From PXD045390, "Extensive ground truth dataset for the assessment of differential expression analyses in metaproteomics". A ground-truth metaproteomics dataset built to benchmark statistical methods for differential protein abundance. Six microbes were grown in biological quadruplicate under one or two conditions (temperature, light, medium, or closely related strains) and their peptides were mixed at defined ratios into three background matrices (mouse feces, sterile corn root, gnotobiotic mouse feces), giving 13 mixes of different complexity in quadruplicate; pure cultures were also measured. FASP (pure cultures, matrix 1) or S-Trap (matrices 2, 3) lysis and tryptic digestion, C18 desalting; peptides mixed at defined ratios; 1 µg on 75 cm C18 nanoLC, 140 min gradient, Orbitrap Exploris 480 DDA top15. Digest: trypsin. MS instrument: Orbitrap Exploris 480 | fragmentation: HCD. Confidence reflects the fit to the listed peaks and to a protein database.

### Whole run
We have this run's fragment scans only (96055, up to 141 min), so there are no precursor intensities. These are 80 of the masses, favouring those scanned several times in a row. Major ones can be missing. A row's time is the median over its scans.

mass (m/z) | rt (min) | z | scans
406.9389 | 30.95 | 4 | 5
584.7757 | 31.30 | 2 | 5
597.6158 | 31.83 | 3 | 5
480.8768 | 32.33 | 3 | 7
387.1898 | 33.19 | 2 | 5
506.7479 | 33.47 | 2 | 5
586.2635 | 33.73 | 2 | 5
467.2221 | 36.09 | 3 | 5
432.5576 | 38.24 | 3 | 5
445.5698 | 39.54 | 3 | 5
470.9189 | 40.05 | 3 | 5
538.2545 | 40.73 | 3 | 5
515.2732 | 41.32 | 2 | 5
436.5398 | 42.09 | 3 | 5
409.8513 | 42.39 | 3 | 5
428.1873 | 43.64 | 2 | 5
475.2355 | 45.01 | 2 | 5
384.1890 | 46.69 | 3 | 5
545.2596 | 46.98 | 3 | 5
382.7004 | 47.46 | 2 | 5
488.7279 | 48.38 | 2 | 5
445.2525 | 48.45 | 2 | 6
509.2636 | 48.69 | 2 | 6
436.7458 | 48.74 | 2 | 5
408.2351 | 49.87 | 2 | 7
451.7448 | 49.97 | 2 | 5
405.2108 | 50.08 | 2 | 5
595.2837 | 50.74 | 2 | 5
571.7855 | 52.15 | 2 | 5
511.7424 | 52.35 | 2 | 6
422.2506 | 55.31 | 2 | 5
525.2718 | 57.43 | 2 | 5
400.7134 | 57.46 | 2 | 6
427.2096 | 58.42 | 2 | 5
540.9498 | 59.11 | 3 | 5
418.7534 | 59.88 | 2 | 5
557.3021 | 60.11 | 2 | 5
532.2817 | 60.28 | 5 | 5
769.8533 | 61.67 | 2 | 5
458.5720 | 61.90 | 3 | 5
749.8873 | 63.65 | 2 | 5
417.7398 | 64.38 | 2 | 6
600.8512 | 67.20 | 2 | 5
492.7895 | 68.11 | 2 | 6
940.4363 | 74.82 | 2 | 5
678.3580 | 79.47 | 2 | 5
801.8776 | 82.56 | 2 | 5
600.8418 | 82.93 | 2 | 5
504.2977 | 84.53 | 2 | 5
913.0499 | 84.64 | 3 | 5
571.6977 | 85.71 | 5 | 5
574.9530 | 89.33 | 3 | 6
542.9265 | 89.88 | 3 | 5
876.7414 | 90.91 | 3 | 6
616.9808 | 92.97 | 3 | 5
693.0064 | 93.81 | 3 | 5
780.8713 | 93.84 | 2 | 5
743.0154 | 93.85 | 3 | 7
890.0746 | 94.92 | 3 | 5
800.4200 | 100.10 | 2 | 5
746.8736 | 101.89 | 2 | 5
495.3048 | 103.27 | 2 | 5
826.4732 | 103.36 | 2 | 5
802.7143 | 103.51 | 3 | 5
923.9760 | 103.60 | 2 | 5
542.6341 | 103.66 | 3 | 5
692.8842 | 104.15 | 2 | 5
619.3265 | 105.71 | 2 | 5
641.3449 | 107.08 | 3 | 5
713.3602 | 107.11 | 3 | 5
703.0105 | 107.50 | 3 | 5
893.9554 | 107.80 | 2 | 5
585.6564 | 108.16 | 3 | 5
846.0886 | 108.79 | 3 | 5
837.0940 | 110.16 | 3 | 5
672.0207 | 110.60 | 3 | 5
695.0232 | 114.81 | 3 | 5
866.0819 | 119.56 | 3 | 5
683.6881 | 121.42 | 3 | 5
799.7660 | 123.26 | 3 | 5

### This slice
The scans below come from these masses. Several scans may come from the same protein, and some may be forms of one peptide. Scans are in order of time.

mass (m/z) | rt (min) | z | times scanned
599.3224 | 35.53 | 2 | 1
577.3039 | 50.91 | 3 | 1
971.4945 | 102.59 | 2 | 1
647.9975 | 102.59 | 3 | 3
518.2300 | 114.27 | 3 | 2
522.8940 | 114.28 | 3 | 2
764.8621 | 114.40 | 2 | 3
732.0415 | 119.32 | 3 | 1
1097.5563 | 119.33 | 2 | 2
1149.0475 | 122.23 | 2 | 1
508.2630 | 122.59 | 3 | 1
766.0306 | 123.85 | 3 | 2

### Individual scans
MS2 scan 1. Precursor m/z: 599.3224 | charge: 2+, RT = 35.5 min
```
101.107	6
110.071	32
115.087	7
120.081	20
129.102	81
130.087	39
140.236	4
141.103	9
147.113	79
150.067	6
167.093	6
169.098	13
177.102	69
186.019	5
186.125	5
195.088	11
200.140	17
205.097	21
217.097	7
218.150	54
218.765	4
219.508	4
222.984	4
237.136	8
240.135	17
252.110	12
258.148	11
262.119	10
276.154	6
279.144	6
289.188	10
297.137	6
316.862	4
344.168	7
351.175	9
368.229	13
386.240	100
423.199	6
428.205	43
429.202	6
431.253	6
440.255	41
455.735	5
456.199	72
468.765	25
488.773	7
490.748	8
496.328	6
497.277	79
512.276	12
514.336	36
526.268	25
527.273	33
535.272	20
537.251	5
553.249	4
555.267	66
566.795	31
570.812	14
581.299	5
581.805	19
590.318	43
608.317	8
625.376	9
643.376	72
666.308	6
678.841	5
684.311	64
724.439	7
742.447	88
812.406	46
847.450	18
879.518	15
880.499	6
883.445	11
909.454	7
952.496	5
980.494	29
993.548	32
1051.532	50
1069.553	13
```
Proposed sequence: no confident match

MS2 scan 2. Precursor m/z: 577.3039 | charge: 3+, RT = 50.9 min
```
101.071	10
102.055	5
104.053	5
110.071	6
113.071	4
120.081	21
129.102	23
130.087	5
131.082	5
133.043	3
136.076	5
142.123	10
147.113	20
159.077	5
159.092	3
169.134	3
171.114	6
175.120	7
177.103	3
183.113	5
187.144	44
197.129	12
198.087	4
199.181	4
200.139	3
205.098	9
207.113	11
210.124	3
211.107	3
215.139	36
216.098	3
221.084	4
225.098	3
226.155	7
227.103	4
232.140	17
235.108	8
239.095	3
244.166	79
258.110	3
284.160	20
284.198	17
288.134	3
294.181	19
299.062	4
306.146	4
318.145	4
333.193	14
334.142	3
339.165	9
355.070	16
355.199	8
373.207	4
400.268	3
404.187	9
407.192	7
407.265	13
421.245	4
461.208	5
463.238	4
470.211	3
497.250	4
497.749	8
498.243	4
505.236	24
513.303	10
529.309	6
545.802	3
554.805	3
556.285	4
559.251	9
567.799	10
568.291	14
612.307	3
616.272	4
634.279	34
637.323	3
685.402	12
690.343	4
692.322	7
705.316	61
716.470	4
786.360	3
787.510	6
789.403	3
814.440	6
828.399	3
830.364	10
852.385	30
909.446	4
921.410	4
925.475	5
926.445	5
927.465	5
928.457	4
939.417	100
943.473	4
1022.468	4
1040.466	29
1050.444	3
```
Proposed sequence: none found

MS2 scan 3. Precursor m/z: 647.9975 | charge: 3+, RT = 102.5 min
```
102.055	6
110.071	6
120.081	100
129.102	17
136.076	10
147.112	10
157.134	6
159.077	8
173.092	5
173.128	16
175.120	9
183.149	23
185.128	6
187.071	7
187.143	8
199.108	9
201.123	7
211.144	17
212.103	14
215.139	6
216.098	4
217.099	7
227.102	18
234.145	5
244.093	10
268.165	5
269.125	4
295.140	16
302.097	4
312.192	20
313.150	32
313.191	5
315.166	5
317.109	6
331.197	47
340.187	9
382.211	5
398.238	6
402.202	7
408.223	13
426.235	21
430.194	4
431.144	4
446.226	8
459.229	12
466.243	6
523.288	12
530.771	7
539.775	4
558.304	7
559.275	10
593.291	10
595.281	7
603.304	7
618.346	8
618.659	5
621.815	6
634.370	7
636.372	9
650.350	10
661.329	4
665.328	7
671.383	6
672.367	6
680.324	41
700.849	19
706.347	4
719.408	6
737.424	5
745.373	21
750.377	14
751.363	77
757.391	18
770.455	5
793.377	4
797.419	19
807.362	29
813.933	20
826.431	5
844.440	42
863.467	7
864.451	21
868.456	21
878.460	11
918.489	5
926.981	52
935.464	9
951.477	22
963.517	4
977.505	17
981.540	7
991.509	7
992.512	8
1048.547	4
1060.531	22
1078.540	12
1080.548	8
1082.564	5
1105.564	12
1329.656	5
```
Proposed sequence: ATIKTDDVFSIASFDPSK (99%)
Protein: Phasin domain-containing protein (RL0770, Q1ML89, Rhizobium johnstonii)
Annotation: {"120.081": "immonium F", "751.363": "y_7", "331.197": "y_3", "844.440": "b_8", "680.324": "y_6", "951.477": "y_9", "1060.531": "b_10-H2O", "745.373": "b_7", "864.451": "y_8", "129.102": "y_1-H2O", "173.128": "int. SI-CO", "1078.540": "b_10", "593.291": "y_5", "147.112": "y_1", "446.226": "y_4", "159.077": "int. AS", "187.143": "int. TI-CO", "992.512": "b_9 13C", "991.509": "b_9", "201.123": "int. SI", "530.771": "b_10-H2O^2", "215.139": "int. TI", "157.134": "int. IA-CO", "185.128": "int. IA", "173.092": "b_2", "826.431": "b_8-H2O", "313.191": "y_3-H2O", "268.165": "b_3-H2O", "234.145": "y_2", "539.775": "b_10^2", "963.517": "a_9"}
Probably mixed in: DGEELFADIER [z=2] - y_1 175.120, b_3 302.097, b_4 431.144, y_6 750.377, y_7 863.467

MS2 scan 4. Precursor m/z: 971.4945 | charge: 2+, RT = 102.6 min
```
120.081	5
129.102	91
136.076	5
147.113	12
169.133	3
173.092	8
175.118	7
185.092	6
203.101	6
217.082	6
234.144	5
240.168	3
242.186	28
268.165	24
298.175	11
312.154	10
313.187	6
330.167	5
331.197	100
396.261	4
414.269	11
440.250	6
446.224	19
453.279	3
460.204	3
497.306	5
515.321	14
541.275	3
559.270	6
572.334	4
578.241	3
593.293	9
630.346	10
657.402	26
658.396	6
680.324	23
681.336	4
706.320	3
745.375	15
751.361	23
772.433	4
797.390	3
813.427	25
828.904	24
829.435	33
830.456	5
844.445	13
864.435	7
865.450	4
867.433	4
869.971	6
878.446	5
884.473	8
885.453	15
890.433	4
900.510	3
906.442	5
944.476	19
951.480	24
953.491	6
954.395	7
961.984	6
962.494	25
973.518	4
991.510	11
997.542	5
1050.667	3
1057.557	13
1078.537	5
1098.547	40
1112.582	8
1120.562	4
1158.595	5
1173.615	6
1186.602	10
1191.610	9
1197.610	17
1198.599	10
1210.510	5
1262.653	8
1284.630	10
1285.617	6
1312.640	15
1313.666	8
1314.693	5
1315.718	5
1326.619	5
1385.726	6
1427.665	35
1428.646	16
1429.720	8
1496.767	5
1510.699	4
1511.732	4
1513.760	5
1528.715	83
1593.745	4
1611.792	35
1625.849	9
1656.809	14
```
The same neutral mass as scan 3, at another charge and at about the same time. Shared peaks include that scan's y_2, y_3, y_4, y_5, y_6, y_7, y_8 and y_9.
Proposed sequence: ATIKTDDVFSIASFDPSK (99%)
Protein: Phasin domain-containing protein (RL0770, Q1ML89, Rhizobium johnstonii)
Annotation: {"331.197": "y_3", "129.102": "y_1-H2O", "1528.715": "y_14", "1098.547": "y_10", "1427.665": "y_13", "1611.792": "b_15", "242.186": "int. IK", "962.494": "parent-H2O^2", "951.480": "y_9", "268.165": "b_3-H2O", "828.904": "y_15^2", "680.324": "y_6", "751.361": "y_7", "446.224": "y_4", "1197.610": "y_11", "885.453": "y_16^2", "1312.640": "y_12", "745.375": "b_7", "515.321": "b_5", "1656.809": "y_15", "844.445": "b_8", "147.113": "y_1", "414.269": "b_4", "991.510": "b_9", "630.346": "b_6", "593.293": "y_5", "1191.610": "b_11", "1262.653": "b_12", "173.092": "b_2", "864.435": "y_8", "1173.615": "b_11-H2O", "185.092": "int. PS", "313.187": "y_3-H2O", "217.082": "int. TD", "120.081": "immonium F", "234.144": "y_2", "497.306": "b_5-H2O", "1496.767": "b_14", "1078.537": "b_10", "1510.699": "y_14-H2O", "396.261": "b_4-H2O", "797.390": "b_15-H2O^2", "460.204": "int. KTDD"}

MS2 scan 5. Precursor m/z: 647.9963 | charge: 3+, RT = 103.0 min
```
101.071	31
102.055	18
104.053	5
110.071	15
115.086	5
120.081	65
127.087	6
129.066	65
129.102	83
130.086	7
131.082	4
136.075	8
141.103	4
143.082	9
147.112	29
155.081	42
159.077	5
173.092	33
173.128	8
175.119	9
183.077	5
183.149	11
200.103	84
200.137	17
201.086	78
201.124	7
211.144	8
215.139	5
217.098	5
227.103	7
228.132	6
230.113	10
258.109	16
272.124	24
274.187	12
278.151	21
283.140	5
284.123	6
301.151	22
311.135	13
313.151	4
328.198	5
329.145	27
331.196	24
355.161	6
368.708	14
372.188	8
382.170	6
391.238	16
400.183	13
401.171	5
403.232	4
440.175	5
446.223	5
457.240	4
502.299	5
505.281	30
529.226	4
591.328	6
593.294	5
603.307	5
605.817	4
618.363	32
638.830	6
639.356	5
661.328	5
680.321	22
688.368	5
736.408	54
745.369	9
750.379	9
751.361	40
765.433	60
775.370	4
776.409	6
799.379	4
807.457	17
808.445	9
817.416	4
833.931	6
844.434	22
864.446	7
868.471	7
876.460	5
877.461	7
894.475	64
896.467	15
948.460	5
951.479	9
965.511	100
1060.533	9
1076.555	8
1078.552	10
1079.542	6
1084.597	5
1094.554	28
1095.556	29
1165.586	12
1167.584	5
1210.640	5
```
The same precursor as scan 3. The peaks in common include that scan's y_1, y_3, y_4, y_5, y_6, y_7, y_8 and y_9.
Proposed sequence: ATIKTDDVFSIASFDPSK (99%)
Protein: Phasin domain-containing protein (RL0770, Q1ML89, Rhizobium johnstonii)
Annotation: {"129.102": "y_1-H2O", "120.081": "immonium F", "155.081": "b_2-H2O", "751.361": "y_7", "173.092": "b_2", "147.112": "y_1", "331.196": "y_3", "680.321": "y_6", "844.434": "b_8", "1078.552": "b_10", "745.369": "b_7", "1060.533": "b_10-H2O", "951.479": "y_9", "130.086": "y_1-NH3", "864.446": "y_8", "446.223": "y_4", "593.294": "y_5"}
Probably mixed in: GAAEAEFLNLMK [z=2] - b_2 129.066, b_3 200.103, y_2 278.151, b_4 329.145, y_3 391.238, b_5 400.183, y_4 505.281, b_6 529.226, y_5 618.363, y_6 765.433, y_7 894.475, y_8 965.511, y_9 1094.554, y_10 1165.586

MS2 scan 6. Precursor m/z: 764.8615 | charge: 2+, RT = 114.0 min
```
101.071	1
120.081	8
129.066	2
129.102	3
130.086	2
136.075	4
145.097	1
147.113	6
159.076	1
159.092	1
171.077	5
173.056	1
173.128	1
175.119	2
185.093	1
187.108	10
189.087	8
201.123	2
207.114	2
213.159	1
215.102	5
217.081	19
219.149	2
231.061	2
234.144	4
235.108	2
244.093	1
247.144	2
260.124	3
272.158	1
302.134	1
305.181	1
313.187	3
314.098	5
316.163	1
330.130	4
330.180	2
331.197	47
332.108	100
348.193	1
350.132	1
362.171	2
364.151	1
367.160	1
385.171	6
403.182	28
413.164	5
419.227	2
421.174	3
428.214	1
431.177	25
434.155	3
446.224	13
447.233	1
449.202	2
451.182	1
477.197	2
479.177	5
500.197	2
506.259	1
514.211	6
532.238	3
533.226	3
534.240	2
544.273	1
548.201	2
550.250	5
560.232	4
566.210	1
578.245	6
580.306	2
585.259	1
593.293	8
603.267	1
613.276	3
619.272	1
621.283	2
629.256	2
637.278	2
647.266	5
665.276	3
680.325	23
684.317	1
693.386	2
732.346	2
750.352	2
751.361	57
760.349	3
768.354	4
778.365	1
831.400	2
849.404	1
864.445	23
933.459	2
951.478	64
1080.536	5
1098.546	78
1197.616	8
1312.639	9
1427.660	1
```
Against scan 5, the neutral mass is about 413.26 Da lighter. Recurring here: scan 5's y_1, y_3, y_4, y_5, y_6, y_7, y_8 and y_9. Moved by the same mass: that scan's b_7 to 332.108 (b_3 here), b_8 to 431.177 (b_4 here).
Proposed sequence: TDDVFSIASFDPSK (99%)
Protein: Phasin domain-containing protein (RL0770, Q1ML89, Rhizobium johnstonii)
Annotation: {"332.108": "b_3", "1098.546": "y_10", "951.478": "y_9", "751.361": "y_7", "331.197": "y_3", "403.182": "a_4", "431.177": "b_4", "680.325": "y_6", "864.445": "y_8", "217.081": "b_2", "446.224": "y_4", "187.108": "int. DV-CO", "1312.639": "y_12", "120.081": "immonium F", "1197.616": "y_11", "189.087": "a_2", "593.293": "y_5", "578.245": "b_5", "147.113": "y_1", "215.102": "int. DV", "550.250": "a_5", "1080.536": "y_10-H2O", "314.098": "b_3-H2O", "647.266": "b_6-H2O", "413.164": "b_4-H2O", "330.130": "int. DDV", "234.144": "y_2", "560.232": "b_5-H2O", "421.174": "int. ASFD", "665.276": "b_6", "313.187": "y_3-H2O", "760.349": "b_7-H2O", "129.102": "y_1-H2O", "247.144": "int. VF", "235.108": "int. FS", "330.180": "int. FSI-H2O", "219.149": "int. VF-CO", "933.459": "y_9-H2O", "637.278": "a_6", "201.123": "int. SI", "477.197": "int. DDVF", "130.086": "y_1-NH3", "231.061": "int. DD", "419.227": "int. FSIA", "362.171": "int. DVF", "207.114": "int. FS-CO", "449.202": "int. DVFS", "173.128": "int. SI-CO", "159.076": "int. AS", "185.093": "int. PS", "1427.660": "y_13", "778.365": "b_7", "348.193": "int. FSI", "428.214": "y_4-H2O", "350.132": "int. SFD", "272.158": "int. SIA", "849.404": "b_8"}

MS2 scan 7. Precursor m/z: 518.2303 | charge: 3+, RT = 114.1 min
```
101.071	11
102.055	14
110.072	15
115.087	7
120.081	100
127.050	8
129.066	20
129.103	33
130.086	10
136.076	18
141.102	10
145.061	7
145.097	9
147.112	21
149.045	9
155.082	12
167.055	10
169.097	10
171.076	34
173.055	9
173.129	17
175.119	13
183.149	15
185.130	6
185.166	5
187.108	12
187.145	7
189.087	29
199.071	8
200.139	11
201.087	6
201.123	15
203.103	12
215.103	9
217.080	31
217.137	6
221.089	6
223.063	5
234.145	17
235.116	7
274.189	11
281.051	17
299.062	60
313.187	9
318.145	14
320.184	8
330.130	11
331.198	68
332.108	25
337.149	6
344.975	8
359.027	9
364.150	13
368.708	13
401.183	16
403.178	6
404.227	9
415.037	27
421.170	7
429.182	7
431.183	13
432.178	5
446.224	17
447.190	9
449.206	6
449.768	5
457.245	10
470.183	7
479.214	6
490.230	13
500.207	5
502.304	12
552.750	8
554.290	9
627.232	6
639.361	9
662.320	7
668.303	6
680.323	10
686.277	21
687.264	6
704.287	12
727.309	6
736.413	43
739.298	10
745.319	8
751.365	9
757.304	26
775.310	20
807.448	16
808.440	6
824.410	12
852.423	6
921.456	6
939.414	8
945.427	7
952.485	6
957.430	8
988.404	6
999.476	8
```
Against scan 6, the neutral mass is about 23.96 Da heavier. Recurring here: that scan's b_2, b_3, b_4, y_1, y_2 and y_3. Shifted by that mass: scan 6's y_4 to 470.183, y_6 to 704.287, y_7 to 775.310.
Proposed sequence: TDDVFSIASFDPSK and an aluminium ion in place of three protons (+23.958 Da), position not fixed by the fragments (90%)
Protein: Phasin domain-containing protein (RL0770, Q1ML89, Rhizobium johnstonii)
Annotation: {"120.081": "immonium F", "331.198": "y_3", "129.103": "y_1-H2O", "217.080": "b_2", "189.087": "a_2", "757.304": "y_7-H2O", "332.108": "b_3", "147.112": "y_1", "686.277": "y_6-H2O", "775.310": "y_7", "234.145": "y_2", "431.183": "b_4", "704.287": "y_6", "330.130": "int. DDV", "130.086": "y_1-NH3", "313.187": "y_3-H2O", "199.071": "b_2-H2O", "552.750": "y_10-H2O^2", "957.430": "y_9-H2O", "470.183": "y_4", "687.264": "y_6-NH3", "479.214": "y_9-H2O^2", "449.206": "int. DVFS"}

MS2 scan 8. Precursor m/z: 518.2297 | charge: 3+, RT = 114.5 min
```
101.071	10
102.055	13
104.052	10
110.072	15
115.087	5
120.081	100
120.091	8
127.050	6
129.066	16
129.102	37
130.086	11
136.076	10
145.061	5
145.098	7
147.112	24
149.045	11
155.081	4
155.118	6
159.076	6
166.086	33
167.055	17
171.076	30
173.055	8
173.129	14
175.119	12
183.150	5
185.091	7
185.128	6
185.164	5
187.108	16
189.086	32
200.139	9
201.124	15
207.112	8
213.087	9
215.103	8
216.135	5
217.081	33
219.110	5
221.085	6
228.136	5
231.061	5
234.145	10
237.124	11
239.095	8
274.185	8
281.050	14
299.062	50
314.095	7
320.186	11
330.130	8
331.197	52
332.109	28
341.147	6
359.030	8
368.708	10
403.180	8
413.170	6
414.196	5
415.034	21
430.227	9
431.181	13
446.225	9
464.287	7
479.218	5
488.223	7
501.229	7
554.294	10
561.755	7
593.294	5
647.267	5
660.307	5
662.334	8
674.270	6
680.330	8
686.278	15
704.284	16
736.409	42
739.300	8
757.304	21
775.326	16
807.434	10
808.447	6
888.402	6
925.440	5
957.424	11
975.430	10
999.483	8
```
The same neutral mass and time as scan 7, whose b_2, b_3, b_4, y_2, y_3, y_6 and y_7 recur. So it is probably the same peptide, though this scan can't settle it alone.
Proposed sequence: unknown

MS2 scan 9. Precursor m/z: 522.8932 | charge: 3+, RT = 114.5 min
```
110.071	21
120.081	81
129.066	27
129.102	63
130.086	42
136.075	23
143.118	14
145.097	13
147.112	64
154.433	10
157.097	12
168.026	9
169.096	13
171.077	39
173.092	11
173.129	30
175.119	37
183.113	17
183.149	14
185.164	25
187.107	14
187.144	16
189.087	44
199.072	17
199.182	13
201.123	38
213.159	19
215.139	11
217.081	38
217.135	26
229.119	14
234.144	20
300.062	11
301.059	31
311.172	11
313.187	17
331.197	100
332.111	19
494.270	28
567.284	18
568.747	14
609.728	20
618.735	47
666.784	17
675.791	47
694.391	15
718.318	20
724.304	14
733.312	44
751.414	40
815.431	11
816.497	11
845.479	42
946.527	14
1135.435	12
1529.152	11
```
Relative to scan 6, the neutral mass is about 37.95 Da heavier. The peaks in common include scan 6's b_2, b_3, y_1, y_2 and y_3.
Proposed sequence: TDDVFSIASFDPSK and a calcium ion in place of two protons (+37.947 Da), position not fixed by the fragments (90%)
Protein: Phasin domain-containing protein (RL0770, Q1ML89, Rhizobium johnstonii)
Annotation: {"331.197": "y_3", "120.081": "immonium F", "147.112": "y_1", "129.102": "y_1-H2O", "675.791": "y_12^2", "189.087": "a_2", "733.312": "y_13^2", "130.086": "y_1-NH3", "201.123": "int. SI", "217.081": "b_2", "173.129": "int. SI-CO", "234.144": "y_2", "332.111": "b_3", "183.113": "int. SI-H2O", "666.784": "y_12-H2O^2", "313.187": "y_3-H2O", "199.072": "b_2-H2O", "724.304": "y_13-H2O^2", "568.747": "y_10^2", "157.097": "y_3-H2O^2"}

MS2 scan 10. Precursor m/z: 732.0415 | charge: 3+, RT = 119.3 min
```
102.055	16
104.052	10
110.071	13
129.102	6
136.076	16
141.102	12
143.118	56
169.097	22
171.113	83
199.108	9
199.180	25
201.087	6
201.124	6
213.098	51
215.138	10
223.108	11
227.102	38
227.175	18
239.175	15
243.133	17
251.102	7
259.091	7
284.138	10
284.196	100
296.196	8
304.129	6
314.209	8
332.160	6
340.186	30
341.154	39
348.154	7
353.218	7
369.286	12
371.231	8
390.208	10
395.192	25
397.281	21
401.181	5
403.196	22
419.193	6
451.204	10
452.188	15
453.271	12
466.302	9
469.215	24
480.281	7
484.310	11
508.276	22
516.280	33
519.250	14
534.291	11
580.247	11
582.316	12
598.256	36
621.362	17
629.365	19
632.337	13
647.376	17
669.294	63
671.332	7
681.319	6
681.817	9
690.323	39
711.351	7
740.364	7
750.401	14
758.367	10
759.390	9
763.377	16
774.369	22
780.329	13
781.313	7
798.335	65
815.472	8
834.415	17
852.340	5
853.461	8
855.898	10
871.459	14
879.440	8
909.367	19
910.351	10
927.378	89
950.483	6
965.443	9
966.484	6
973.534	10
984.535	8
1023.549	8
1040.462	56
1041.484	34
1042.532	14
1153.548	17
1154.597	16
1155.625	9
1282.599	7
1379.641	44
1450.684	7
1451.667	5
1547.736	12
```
Proposed sequence: AVLISYPAPEILEEAEQGAHG (99%)
Protein: Imidazole glycerol phosphate synthase subunit HisF (RL0819, Q1ML40, Rhizobium johnstonii)
Annotation: {"284.196": "b_3", "927.378": "y_9", "171.113": "b_2", "798.335": "y_8", "669.294": "y_7", "1040.462": "y_10", "143.118": "a_2", "213.098": "y_2", "1379.641": "y_13", "690.323": "y_13^2", "341.154": "y_4", "227.102": "int. PE", "598.256": "y_6", "340.186": "int. PEI", "395.192": "int. PAPE", "199.180": "int. LI-CO", "469.215": "y_5", "508.276": "int. PAPEI", "774.369": "y_15^2", "169.097": "int. PA", "397.281": "b_4", "909.367": "y_9-H2O", "629.365": "b_6-H2O", "227.175": "int. LI", "243.133": "int. EI", "1153.548": "y_11", "621.362": "int. PAPEIL", "647.376": "b_6", "102.055": "immonium E", "136.076": "immonium Y", "452.188": "y_5-NH3", "110.071": "immonium H", "780.329": "y_8-H2O", "582.316": "int. PEILE", "141.102": "int. PA-CO", "1547.736": "y_15", "453.271": "int. PEIL", "369.286": "a_4", "484.310": "b_5", "223.108": "int. SY-CO", "580.247": "y_6-H2O", "215.138": "int. EI-CO", "284.138": "y_3", "855.898": "y_16^2", "910.351": "y_9-NH3", "199.108": "int. PE-CO", "681.817": "y_13-NH3^2", "466.302": "b_5-H2O", "1023.549": "b_10-H2O", "314.209": "int. LIS", "815.472": "b_8", "296.196": "int. LIS-H2O", "711.351": "int. PEILEE", "1450.684": "y_14", "348.154": "int. SYP", "259.091": "int. EE", "1282.599": "y_12", "251.102": "int. SY", "781.313": "y_8-NH3", "201.124": "int. IS", "419.193": "int. SYPA", "681.319": "y_13-H2O^2", "332.160": "int. YPA", "201.087": "int. EA"}
Probably mixed in: MKDLNAADIEGAMAMIEGSAR [z=3] - y_4 390.208, y_5 519.250, y_6 632.337, y_7 763.377, y_8 834.415

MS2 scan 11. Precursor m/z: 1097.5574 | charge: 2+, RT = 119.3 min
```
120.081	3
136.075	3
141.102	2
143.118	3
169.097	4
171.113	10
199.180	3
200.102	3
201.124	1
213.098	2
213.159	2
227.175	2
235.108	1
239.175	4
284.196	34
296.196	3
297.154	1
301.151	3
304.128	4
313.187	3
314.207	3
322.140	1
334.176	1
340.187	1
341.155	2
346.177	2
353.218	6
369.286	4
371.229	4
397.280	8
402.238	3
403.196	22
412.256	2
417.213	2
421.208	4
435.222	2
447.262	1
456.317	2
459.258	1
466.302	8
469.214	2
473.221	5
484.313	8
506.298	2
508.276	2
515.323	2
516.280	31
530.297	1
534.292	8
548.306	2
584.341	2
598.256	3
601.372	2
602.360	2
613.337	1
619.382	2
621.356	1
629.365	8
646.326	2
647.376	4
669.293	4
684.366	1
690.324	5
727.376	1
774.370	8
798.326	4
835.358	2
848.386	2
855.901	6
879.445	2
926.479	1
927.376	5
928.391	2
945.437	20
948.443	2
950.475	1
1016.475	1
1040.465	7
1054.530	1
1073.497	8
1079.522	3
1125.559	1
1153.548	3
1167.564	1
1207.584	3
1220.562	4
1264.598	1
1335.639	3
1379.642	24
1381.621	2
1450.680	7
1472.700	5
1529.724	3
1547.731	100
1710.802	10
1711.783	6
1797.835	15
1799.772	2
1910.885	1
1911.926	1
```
Same neutral mass as scan 10, at another charge and at about the same time. Shared peaks include that scan's y_10, y_11, y_13, y_13^2, y_14, y_15, y_15^2 and y_16^2.
Proposed sequence: AVLISYPAPEILEEAEQGAHG (99%)
Protein: Imidazole glycerol phosphate synthase subunit HisF (RL0819, Q1ML40, Rhizobium johnstonii)
Annotation: {"1547.731": "y_15", "284.196": "b_3", "1379.642": "y_13", "1797.835": "y_17", "171.113": "b_2", "1710.802": "y_16", "397.280": "b_4", "629.365": "b_6-H2O", "774.370": "y_15^2", "484.313": "b_5", "466.302": "b_5-H2O", "1040.465": "y_10", "1450.680": "y_14", "855.901": "y_16^2", "690.324": "y_13^2", "927.376": "y_9", "647.376": "b_6", "669.293": "y_7", "369.286": "a_4", "169.097": "int. PA", "1153.548": "y_11", "314.207": "int. LIS", "296.196": "int. LIS-H2O", "136.075": "immonium Y", "143.118": "a_2", "199.180": "int. LI-CO", "1529.724": "y_15-H2O", "598.256": "y_6", "213.098": "y_2", "619.382": "a_6", "227.175": "int. LI", "469.214": "y_5", "213.159": "int. VL", "341.155": "y_4", "456.317": "a_5", "508.276": "int. PAPEI", "141.102": "int. PA-CO", "621.356": "int. PAPEIL", "340.187": "int. PEI", "201.124": "int. IS"}

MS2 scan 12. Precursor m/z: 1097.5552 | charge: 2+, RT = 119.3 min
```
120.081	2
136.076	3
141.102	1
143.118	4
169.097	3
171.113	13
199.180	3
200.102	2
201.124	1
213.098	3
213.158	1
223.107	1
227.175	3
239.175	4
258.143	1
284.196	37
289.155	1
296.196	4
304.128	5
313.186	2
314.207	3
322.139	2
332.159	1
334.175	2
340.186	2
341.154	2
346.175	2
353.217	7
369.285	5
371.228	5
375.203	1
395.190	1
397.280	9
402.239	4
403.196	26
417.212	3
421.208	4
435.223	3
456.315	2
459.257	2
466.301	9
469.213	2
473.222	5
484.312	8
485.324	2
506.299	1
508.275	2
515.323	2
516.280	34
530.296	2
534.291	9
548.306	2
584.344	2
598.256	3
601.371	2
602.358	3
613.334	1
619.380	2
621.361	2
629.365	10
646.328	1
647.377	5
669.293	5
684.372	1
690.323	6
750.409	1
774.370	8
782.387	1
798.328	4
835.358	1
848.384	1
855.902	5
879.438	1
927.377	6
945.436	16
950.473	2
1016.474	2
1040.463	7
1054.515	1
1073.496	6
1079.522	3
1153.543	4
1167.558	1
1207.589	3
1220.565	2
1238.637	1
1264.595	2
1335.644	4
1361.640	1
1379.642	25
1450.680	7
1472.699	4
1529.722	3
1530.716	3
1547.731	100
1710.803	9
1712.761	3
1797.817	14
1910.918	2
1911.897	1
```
Same precursor as scan 11 and at about the same time. Recurring here: scan 11's y_13, y_13^2, y_14, y_15, y_15^2, y_16, y_16^2 and y_17.
Proposed sequence: AVLISYPAPEILEEAEQGAHG (99%)
Protein: Imidazole glycerol phosphate synthase subunit HisF (RL0819, Q1ML40, Rhizobium johnstonii)
Annotation: {"1547.731": "y_15", "284.196": "b_3", "1379.642": "y_13", "1797.817": "y_17", "171.113": "b_2", "629.365": "b_6-H2O", "397.280": "b_4", "466.301": "b_5-H2O", "1710.803": "y_16", "484.312": "b_5", "774.370": "y_15^2", "1040.463": "y_10", "1450.680": "y_14", "690.323": "y_13^2", "927.377": "y_9", "855.902": "y_16^2", "647.377": "b_6", "669.293": "y_7", "369.285": "a_4", "296.196": "int. LIS-H2O", "143.118": "a_2", "1153.543": "y_11", "314.207": "int. LIS", "1530.716": "y_15-NH3", "136.076": "immonium Y", "199.180": "int. LI-CO", "213.098": "y_2", "227.175": "int. LI", "1529.722": "y_15-H2O", "598.256": "y_6", "169.097": "int. PA", "619.380": "a_6", "341.154": "y_4", "469.213": "y_5", "508.275": "int. PAPEI", "621.361": "int. PAPEIL", "340.186": "int. PEI", "456.315": "a_5", "1910.918": "y_18", "213.158": "int. VL", "201.124": "int. IS", "395.190": "int. PAPE", "332.159": "int. YPA", "141.102": "int. PA-CO", "1361.640": "y_13-H2O"}

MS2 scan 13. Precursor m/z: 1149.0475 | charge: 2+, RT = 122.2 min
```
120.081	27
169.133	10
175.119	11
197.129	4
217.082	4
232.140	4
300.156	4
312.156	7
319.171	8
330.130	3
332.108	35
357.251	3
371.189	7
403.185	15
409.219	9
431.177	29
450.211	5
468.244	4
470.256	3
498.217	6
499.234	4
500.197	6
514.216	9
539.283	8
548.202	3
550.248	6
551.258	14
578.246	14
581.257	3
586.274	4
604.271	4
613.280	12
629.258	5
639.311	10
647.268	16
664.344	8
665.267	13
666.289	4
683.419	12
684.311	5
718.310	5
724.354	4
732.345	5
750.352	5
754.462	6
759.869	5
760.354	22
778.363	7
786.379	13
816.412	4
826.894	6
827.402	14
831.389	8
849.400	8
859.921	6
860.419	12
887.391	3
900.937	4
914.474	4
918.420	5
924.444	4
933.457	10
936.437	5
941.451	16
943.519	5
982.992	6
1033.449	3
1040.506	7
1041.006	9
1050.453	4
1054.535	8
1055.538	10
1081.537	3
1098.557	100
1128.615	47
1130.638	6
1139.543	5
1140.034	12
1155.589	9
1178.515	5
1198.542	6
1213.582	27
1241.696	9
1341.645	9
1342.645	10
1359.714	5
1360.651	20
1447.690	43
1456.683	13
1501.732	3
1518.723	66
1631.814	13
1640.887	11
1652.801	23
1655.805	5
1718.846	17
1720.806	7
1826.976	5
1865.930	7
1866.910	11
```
Proposed sequence: TDDVFSIASFDPSKFTESFR at M+1 (99%)
Protein: Phasin domain-containing protein (RL0770, Q1ML89, Rhizobium johnstonii)
Annotation: {"1098.557": "y_9", "1518.723": "y_13", "1447.690": "y_12", "332.108": "b_3", "431.177": "b_4", "1213.582": "y_10", "120.081": "immonium F", "760.354": "b_7-H2O", "1360.651": "y_11", "1718.846": "y_15", "647.268": "b_6-H2O", "403.185": "a_4", "578.246": "b_5", "786.379": "y_6", "1631.814": "y_14", "1140.034": "parent-NH3^2", "860.419": "y_15^2 13C", "175.119": "y_1", "933.457": "y_16^2", "639.311": "y_5", "1342.645": "y_11-H2O", "1041.006": "y_18^2 13C", "409.219": "y_3", "831.389": "b_8-H2O", "849.400": "b_8", "1865.930": "y_16", "778.363": "b_7", "1040.506": "y_18^2", "550.248": "a_5", "859.921": "y_15^2", "982.992": "y_17^2", "1198.542": "b_11", "936.437": "b_9", "1139.543": "parent-H2O^2", "759.869": "y_13^2", "918.420": "b_9-H2O", "724.354": "y_12^2", "816.412": "y_14^2", "217.082": "b_2", "914.474": "y_7", "924.444": "y_16-H2O^2", "1081.537": "y_9-NH3", "330.130": "int. DDV"}

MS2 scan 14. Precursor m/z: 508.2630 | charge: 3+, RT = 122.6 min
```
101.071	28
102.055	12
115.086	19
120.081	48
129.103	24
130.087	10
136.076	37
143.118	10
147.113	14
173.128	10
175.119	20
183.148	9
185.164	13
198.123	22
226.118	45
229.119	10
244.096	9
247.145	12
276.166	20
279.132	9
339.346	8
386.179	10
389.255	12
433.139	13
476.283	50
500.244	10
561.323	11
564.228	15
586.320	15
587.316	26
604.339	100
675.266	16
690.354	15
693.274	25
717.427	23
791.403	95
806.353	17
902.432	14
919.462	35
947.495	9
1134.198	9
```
Proposed sequence: N[Deamidated]GYDLELIQSITR (98%)
Protein: Imidazole glycerol phosphate synthase subunit HisF (RL0819, Q1ML40, Rhizobium johnstonii)
Annotation: {"604.339": "y_5", "476.283": "y_4", "136.076": "immonium Y", "101.071": "immonium Q", "587.316": "y_5-NH3", "693.274": "b_6", "717.427": "y_6", "276.166": "y_2", "175.119": "y_1", "806.353": "b_7", "675.266": "b_6-H2O", "564.228": "b_5", "433.139": "b_4-H2O", "102.055": "immonium E", "389.255": "y_3", "229.119": "int. DL"}

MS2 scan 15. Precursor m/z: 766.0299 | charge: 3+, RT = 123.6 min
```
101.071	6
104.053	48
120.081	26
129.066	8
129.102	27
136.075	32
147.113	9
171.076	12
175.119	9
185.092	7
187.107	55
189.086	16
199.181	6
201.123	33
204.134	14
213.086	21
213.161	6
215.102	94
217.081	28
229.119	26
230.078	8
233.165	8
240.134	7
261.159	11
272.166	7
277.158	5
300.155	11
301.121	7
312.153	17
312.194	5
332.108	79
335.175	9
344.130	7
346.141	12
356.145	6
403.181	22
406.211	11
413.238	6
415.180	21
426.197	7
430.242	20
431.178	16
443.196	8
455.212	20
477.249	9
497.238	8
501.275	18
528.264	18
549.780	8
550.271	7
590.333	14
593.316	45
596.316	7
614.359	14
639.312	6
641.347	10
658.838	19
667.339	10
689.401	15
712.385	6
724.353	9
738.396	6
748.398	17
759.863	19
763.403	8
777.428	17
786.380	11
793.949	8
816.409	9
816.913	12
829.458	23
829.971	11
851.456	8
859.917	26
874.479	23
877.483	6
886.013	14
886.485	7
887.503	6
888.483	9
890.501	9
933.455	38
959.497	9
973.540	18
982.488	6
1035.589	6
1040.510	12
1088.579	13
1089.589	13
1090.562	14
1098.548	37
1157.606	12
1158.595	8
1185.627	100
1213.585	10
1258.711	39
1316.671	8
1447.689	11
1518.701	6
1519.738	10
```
Relative to scan 6, this peptide measures about 767.36 Da heavier. Shared peaks include scan 6's b_2, b_3 and b_4. Moved by the same mass: scan 6's y_3 to 1098.548 (y_9 here), y_4 to 1213.585 (y_10 here), y_6 to 1447.689 (y_12 here), y_7 to 1518.701 (y_13 here).
Proposed sequence: TDDVFSIASFDPSKFTESFR (99%)
Protein: Phasin domain-containing protein (RL0770, Q1ML89, Rhizobium johnstonii)
Annotation: {"332.108": "b_3", "933.455": "y_16^2", "1098.548": "y_9", "217.081": "b_2", "120.081": "immonium F", "859.917": "y_15^2", "403.181": "a_4", "759.863": "y_13^2", "189.086": "a_2", "431.178": "b_4", "816.913": "y_14^2 13C", "1040.510": "y_18^2", "1447.689": "y_12", "786.380": "y_6", "1213.585": "y_10", "724.353": "y_12^2", "816.409": "y_14^2", "175.119": "y_1", "549.780": "y_9^2", "1518.701": "y_13", "639.312": "y_5"}
Probably mixed in: DVMPDVNAVLAAMGK [z=2] - y_1 147.113, y_2 204.134, b_2 215.102, y_3 335.175, b_3 346.141, y_4 406.211, b_4 443.196, y_5 477.249, y_6 590.333, y_7 689.401, y_9 874.479, y_11 1088.579, y_12 1185.627, y_13 1316.671

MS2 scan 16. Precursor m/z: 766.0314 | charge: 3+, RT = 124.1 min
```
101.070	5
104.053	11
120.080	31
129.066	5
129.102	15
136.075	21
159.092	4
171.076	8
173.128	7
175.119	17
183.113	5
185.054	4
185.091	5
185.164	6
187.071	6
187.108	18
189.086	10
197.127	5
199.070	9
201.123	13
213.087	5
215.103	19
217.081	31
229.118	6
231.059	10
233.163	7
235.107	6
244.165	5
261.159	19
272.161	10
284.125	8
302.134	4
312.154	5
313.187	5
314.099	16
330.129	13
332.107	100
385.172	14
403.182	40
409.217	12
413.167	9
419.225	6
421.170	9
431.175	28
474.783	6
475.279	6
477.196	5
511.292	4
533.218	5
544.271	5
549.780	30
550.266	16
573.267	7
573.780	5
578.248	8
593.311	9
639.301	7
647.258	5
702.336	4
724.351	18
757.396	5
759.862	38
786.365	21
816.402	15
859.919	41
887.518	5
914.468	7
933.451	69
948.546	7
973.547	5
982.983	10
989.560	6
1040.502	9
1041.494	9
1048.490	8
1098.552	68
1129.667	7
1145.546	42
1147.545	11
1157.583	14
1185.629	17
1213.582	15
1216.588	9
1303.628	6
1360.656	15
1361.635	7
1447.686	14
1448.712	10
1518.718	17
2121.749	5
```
Same precursor as scan 15 and at about the same time. Recurring here: that scan's y_12, y_12^2, y_13, y_13^2, y_14^2, y_15^2, y_16^2 and y_18^2.
Proposed sequence: TDDVFSIASFDPSKFTESFR (99%)
Protein: Phasin domain-containing protein (RL0770, Q1ML89, Rhizobium johnstonii)
Annotation: {"332.107": "b_3", "933.451": "y_16^2", "1098.552": "y_9", "859.919": "y_15^2", "403.182": "a_4", "759.862": "y_13^2", "217.081": "b_2", "120.080": "immonium F", "549.780": "y_9^2", "431.175": "b_4", "786.365": "y_6", "215.103": "int. DV", "724.351": "y_12^2", "187.108": "int. DV-CO", "1518.718": "y_13", "175.119": "y_1", "314.099": "b_3-H2O", "1360.656": "y_11", "1213.582": "y_10", "816.402": "y_14^2", "1447.686": "y_12", "330.129": "int. DDV", "201.123": "int. SI", "409.217": "y_3", "189.086": "a_2", "231.059": "int. DD", "272.161": "int. SIA", "982.983": "y_17^2", "199.070": "b_2-H2O", "413.167": "b_4-H2O", "421.170": "int. ASFD", "1040.502": "y_18^2", "578.248": "b_5", "914.468": "y_7", "639.301": "y_5", "173.128": "int. SI-CO", "419.225": "int. FSIA", "235.107": "int. FS", "313.187": "int. PSK", "185.091": "int. PS", "183.113": "int. SI-H2O", "647.258": "b_6-H2O", "213.087": "int. DP", "477.196": "int. DDVF"}

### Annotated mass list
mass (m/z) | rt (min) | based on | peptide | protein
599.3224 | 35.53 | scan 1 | not assigned | -
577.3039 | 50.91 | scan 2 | not assigned | -
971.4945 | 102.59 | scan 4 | ATIKTDDVFSIASFDPSK | Phasin domain-containing protein (Q1ML89)
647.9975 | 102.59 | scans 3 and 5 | ATIKTDDVFSIASFDPSK | Phasin domain-containing protein (Q1ML89)
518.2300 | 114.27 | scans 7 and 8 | TDDVFSIASFDPSK + an aluminium ion in place of three protons (+23.958 Da) (site open) | Phasin domain-containing protein (Q1ML89)
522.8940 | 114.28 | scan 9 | TDDVFSIASFDPSK + a calcium ion in place of two protons (+37.947 Da) (site open) | Phasin domain-containing protein (Q1ML89)
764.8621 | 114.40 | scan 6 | TDDVFSIASFDPSK | Phasin domain-containing protein (Q1ML89)
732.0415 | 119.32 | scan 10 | AVLISYPAPEILEEAEQGAHG | Imidazole glycerol phosphate synthase subunit HisF (Q1ML40)
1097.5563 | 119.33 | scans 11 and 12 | AVLISYPAPEILEEAEQGAHG | Imidazole glycerol phosphate synthase subunit HisF (Q1ML40)
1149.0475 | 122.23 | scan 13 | TDDVFSIASFDPSKFTESFR at M+1 | Phasin domain-containing protein (Q1ML89)
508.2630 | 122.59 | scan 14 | N[Deamidated]GYDLELIQSITR | Imidazole glycerol phosphate synthase subunit HisF (Q1ML40)
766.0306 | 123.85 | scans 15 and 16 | TDDVFSIASFDPSKFTESFR | Phasin domain-containing protein (Q1ML89)

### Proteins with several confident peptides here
- Scans 3, 4, 5, 6, 7, 9, 13, 15 and 16: 3 peptides of Phasin domain-containing protein (RL0770, Q1ML89, Rhizobium johnstonii). These scans cover residues 2-25 of its 149 residues.
- Scans 10, 11, 12 and 14: 2 peptides of Imidazole glycerol phosphate synthase subunit HisF (RL0819, Q1ML40, Rhizobium johnstonii). These scans cover residues 177-189 and 232-252 of its 252 residues.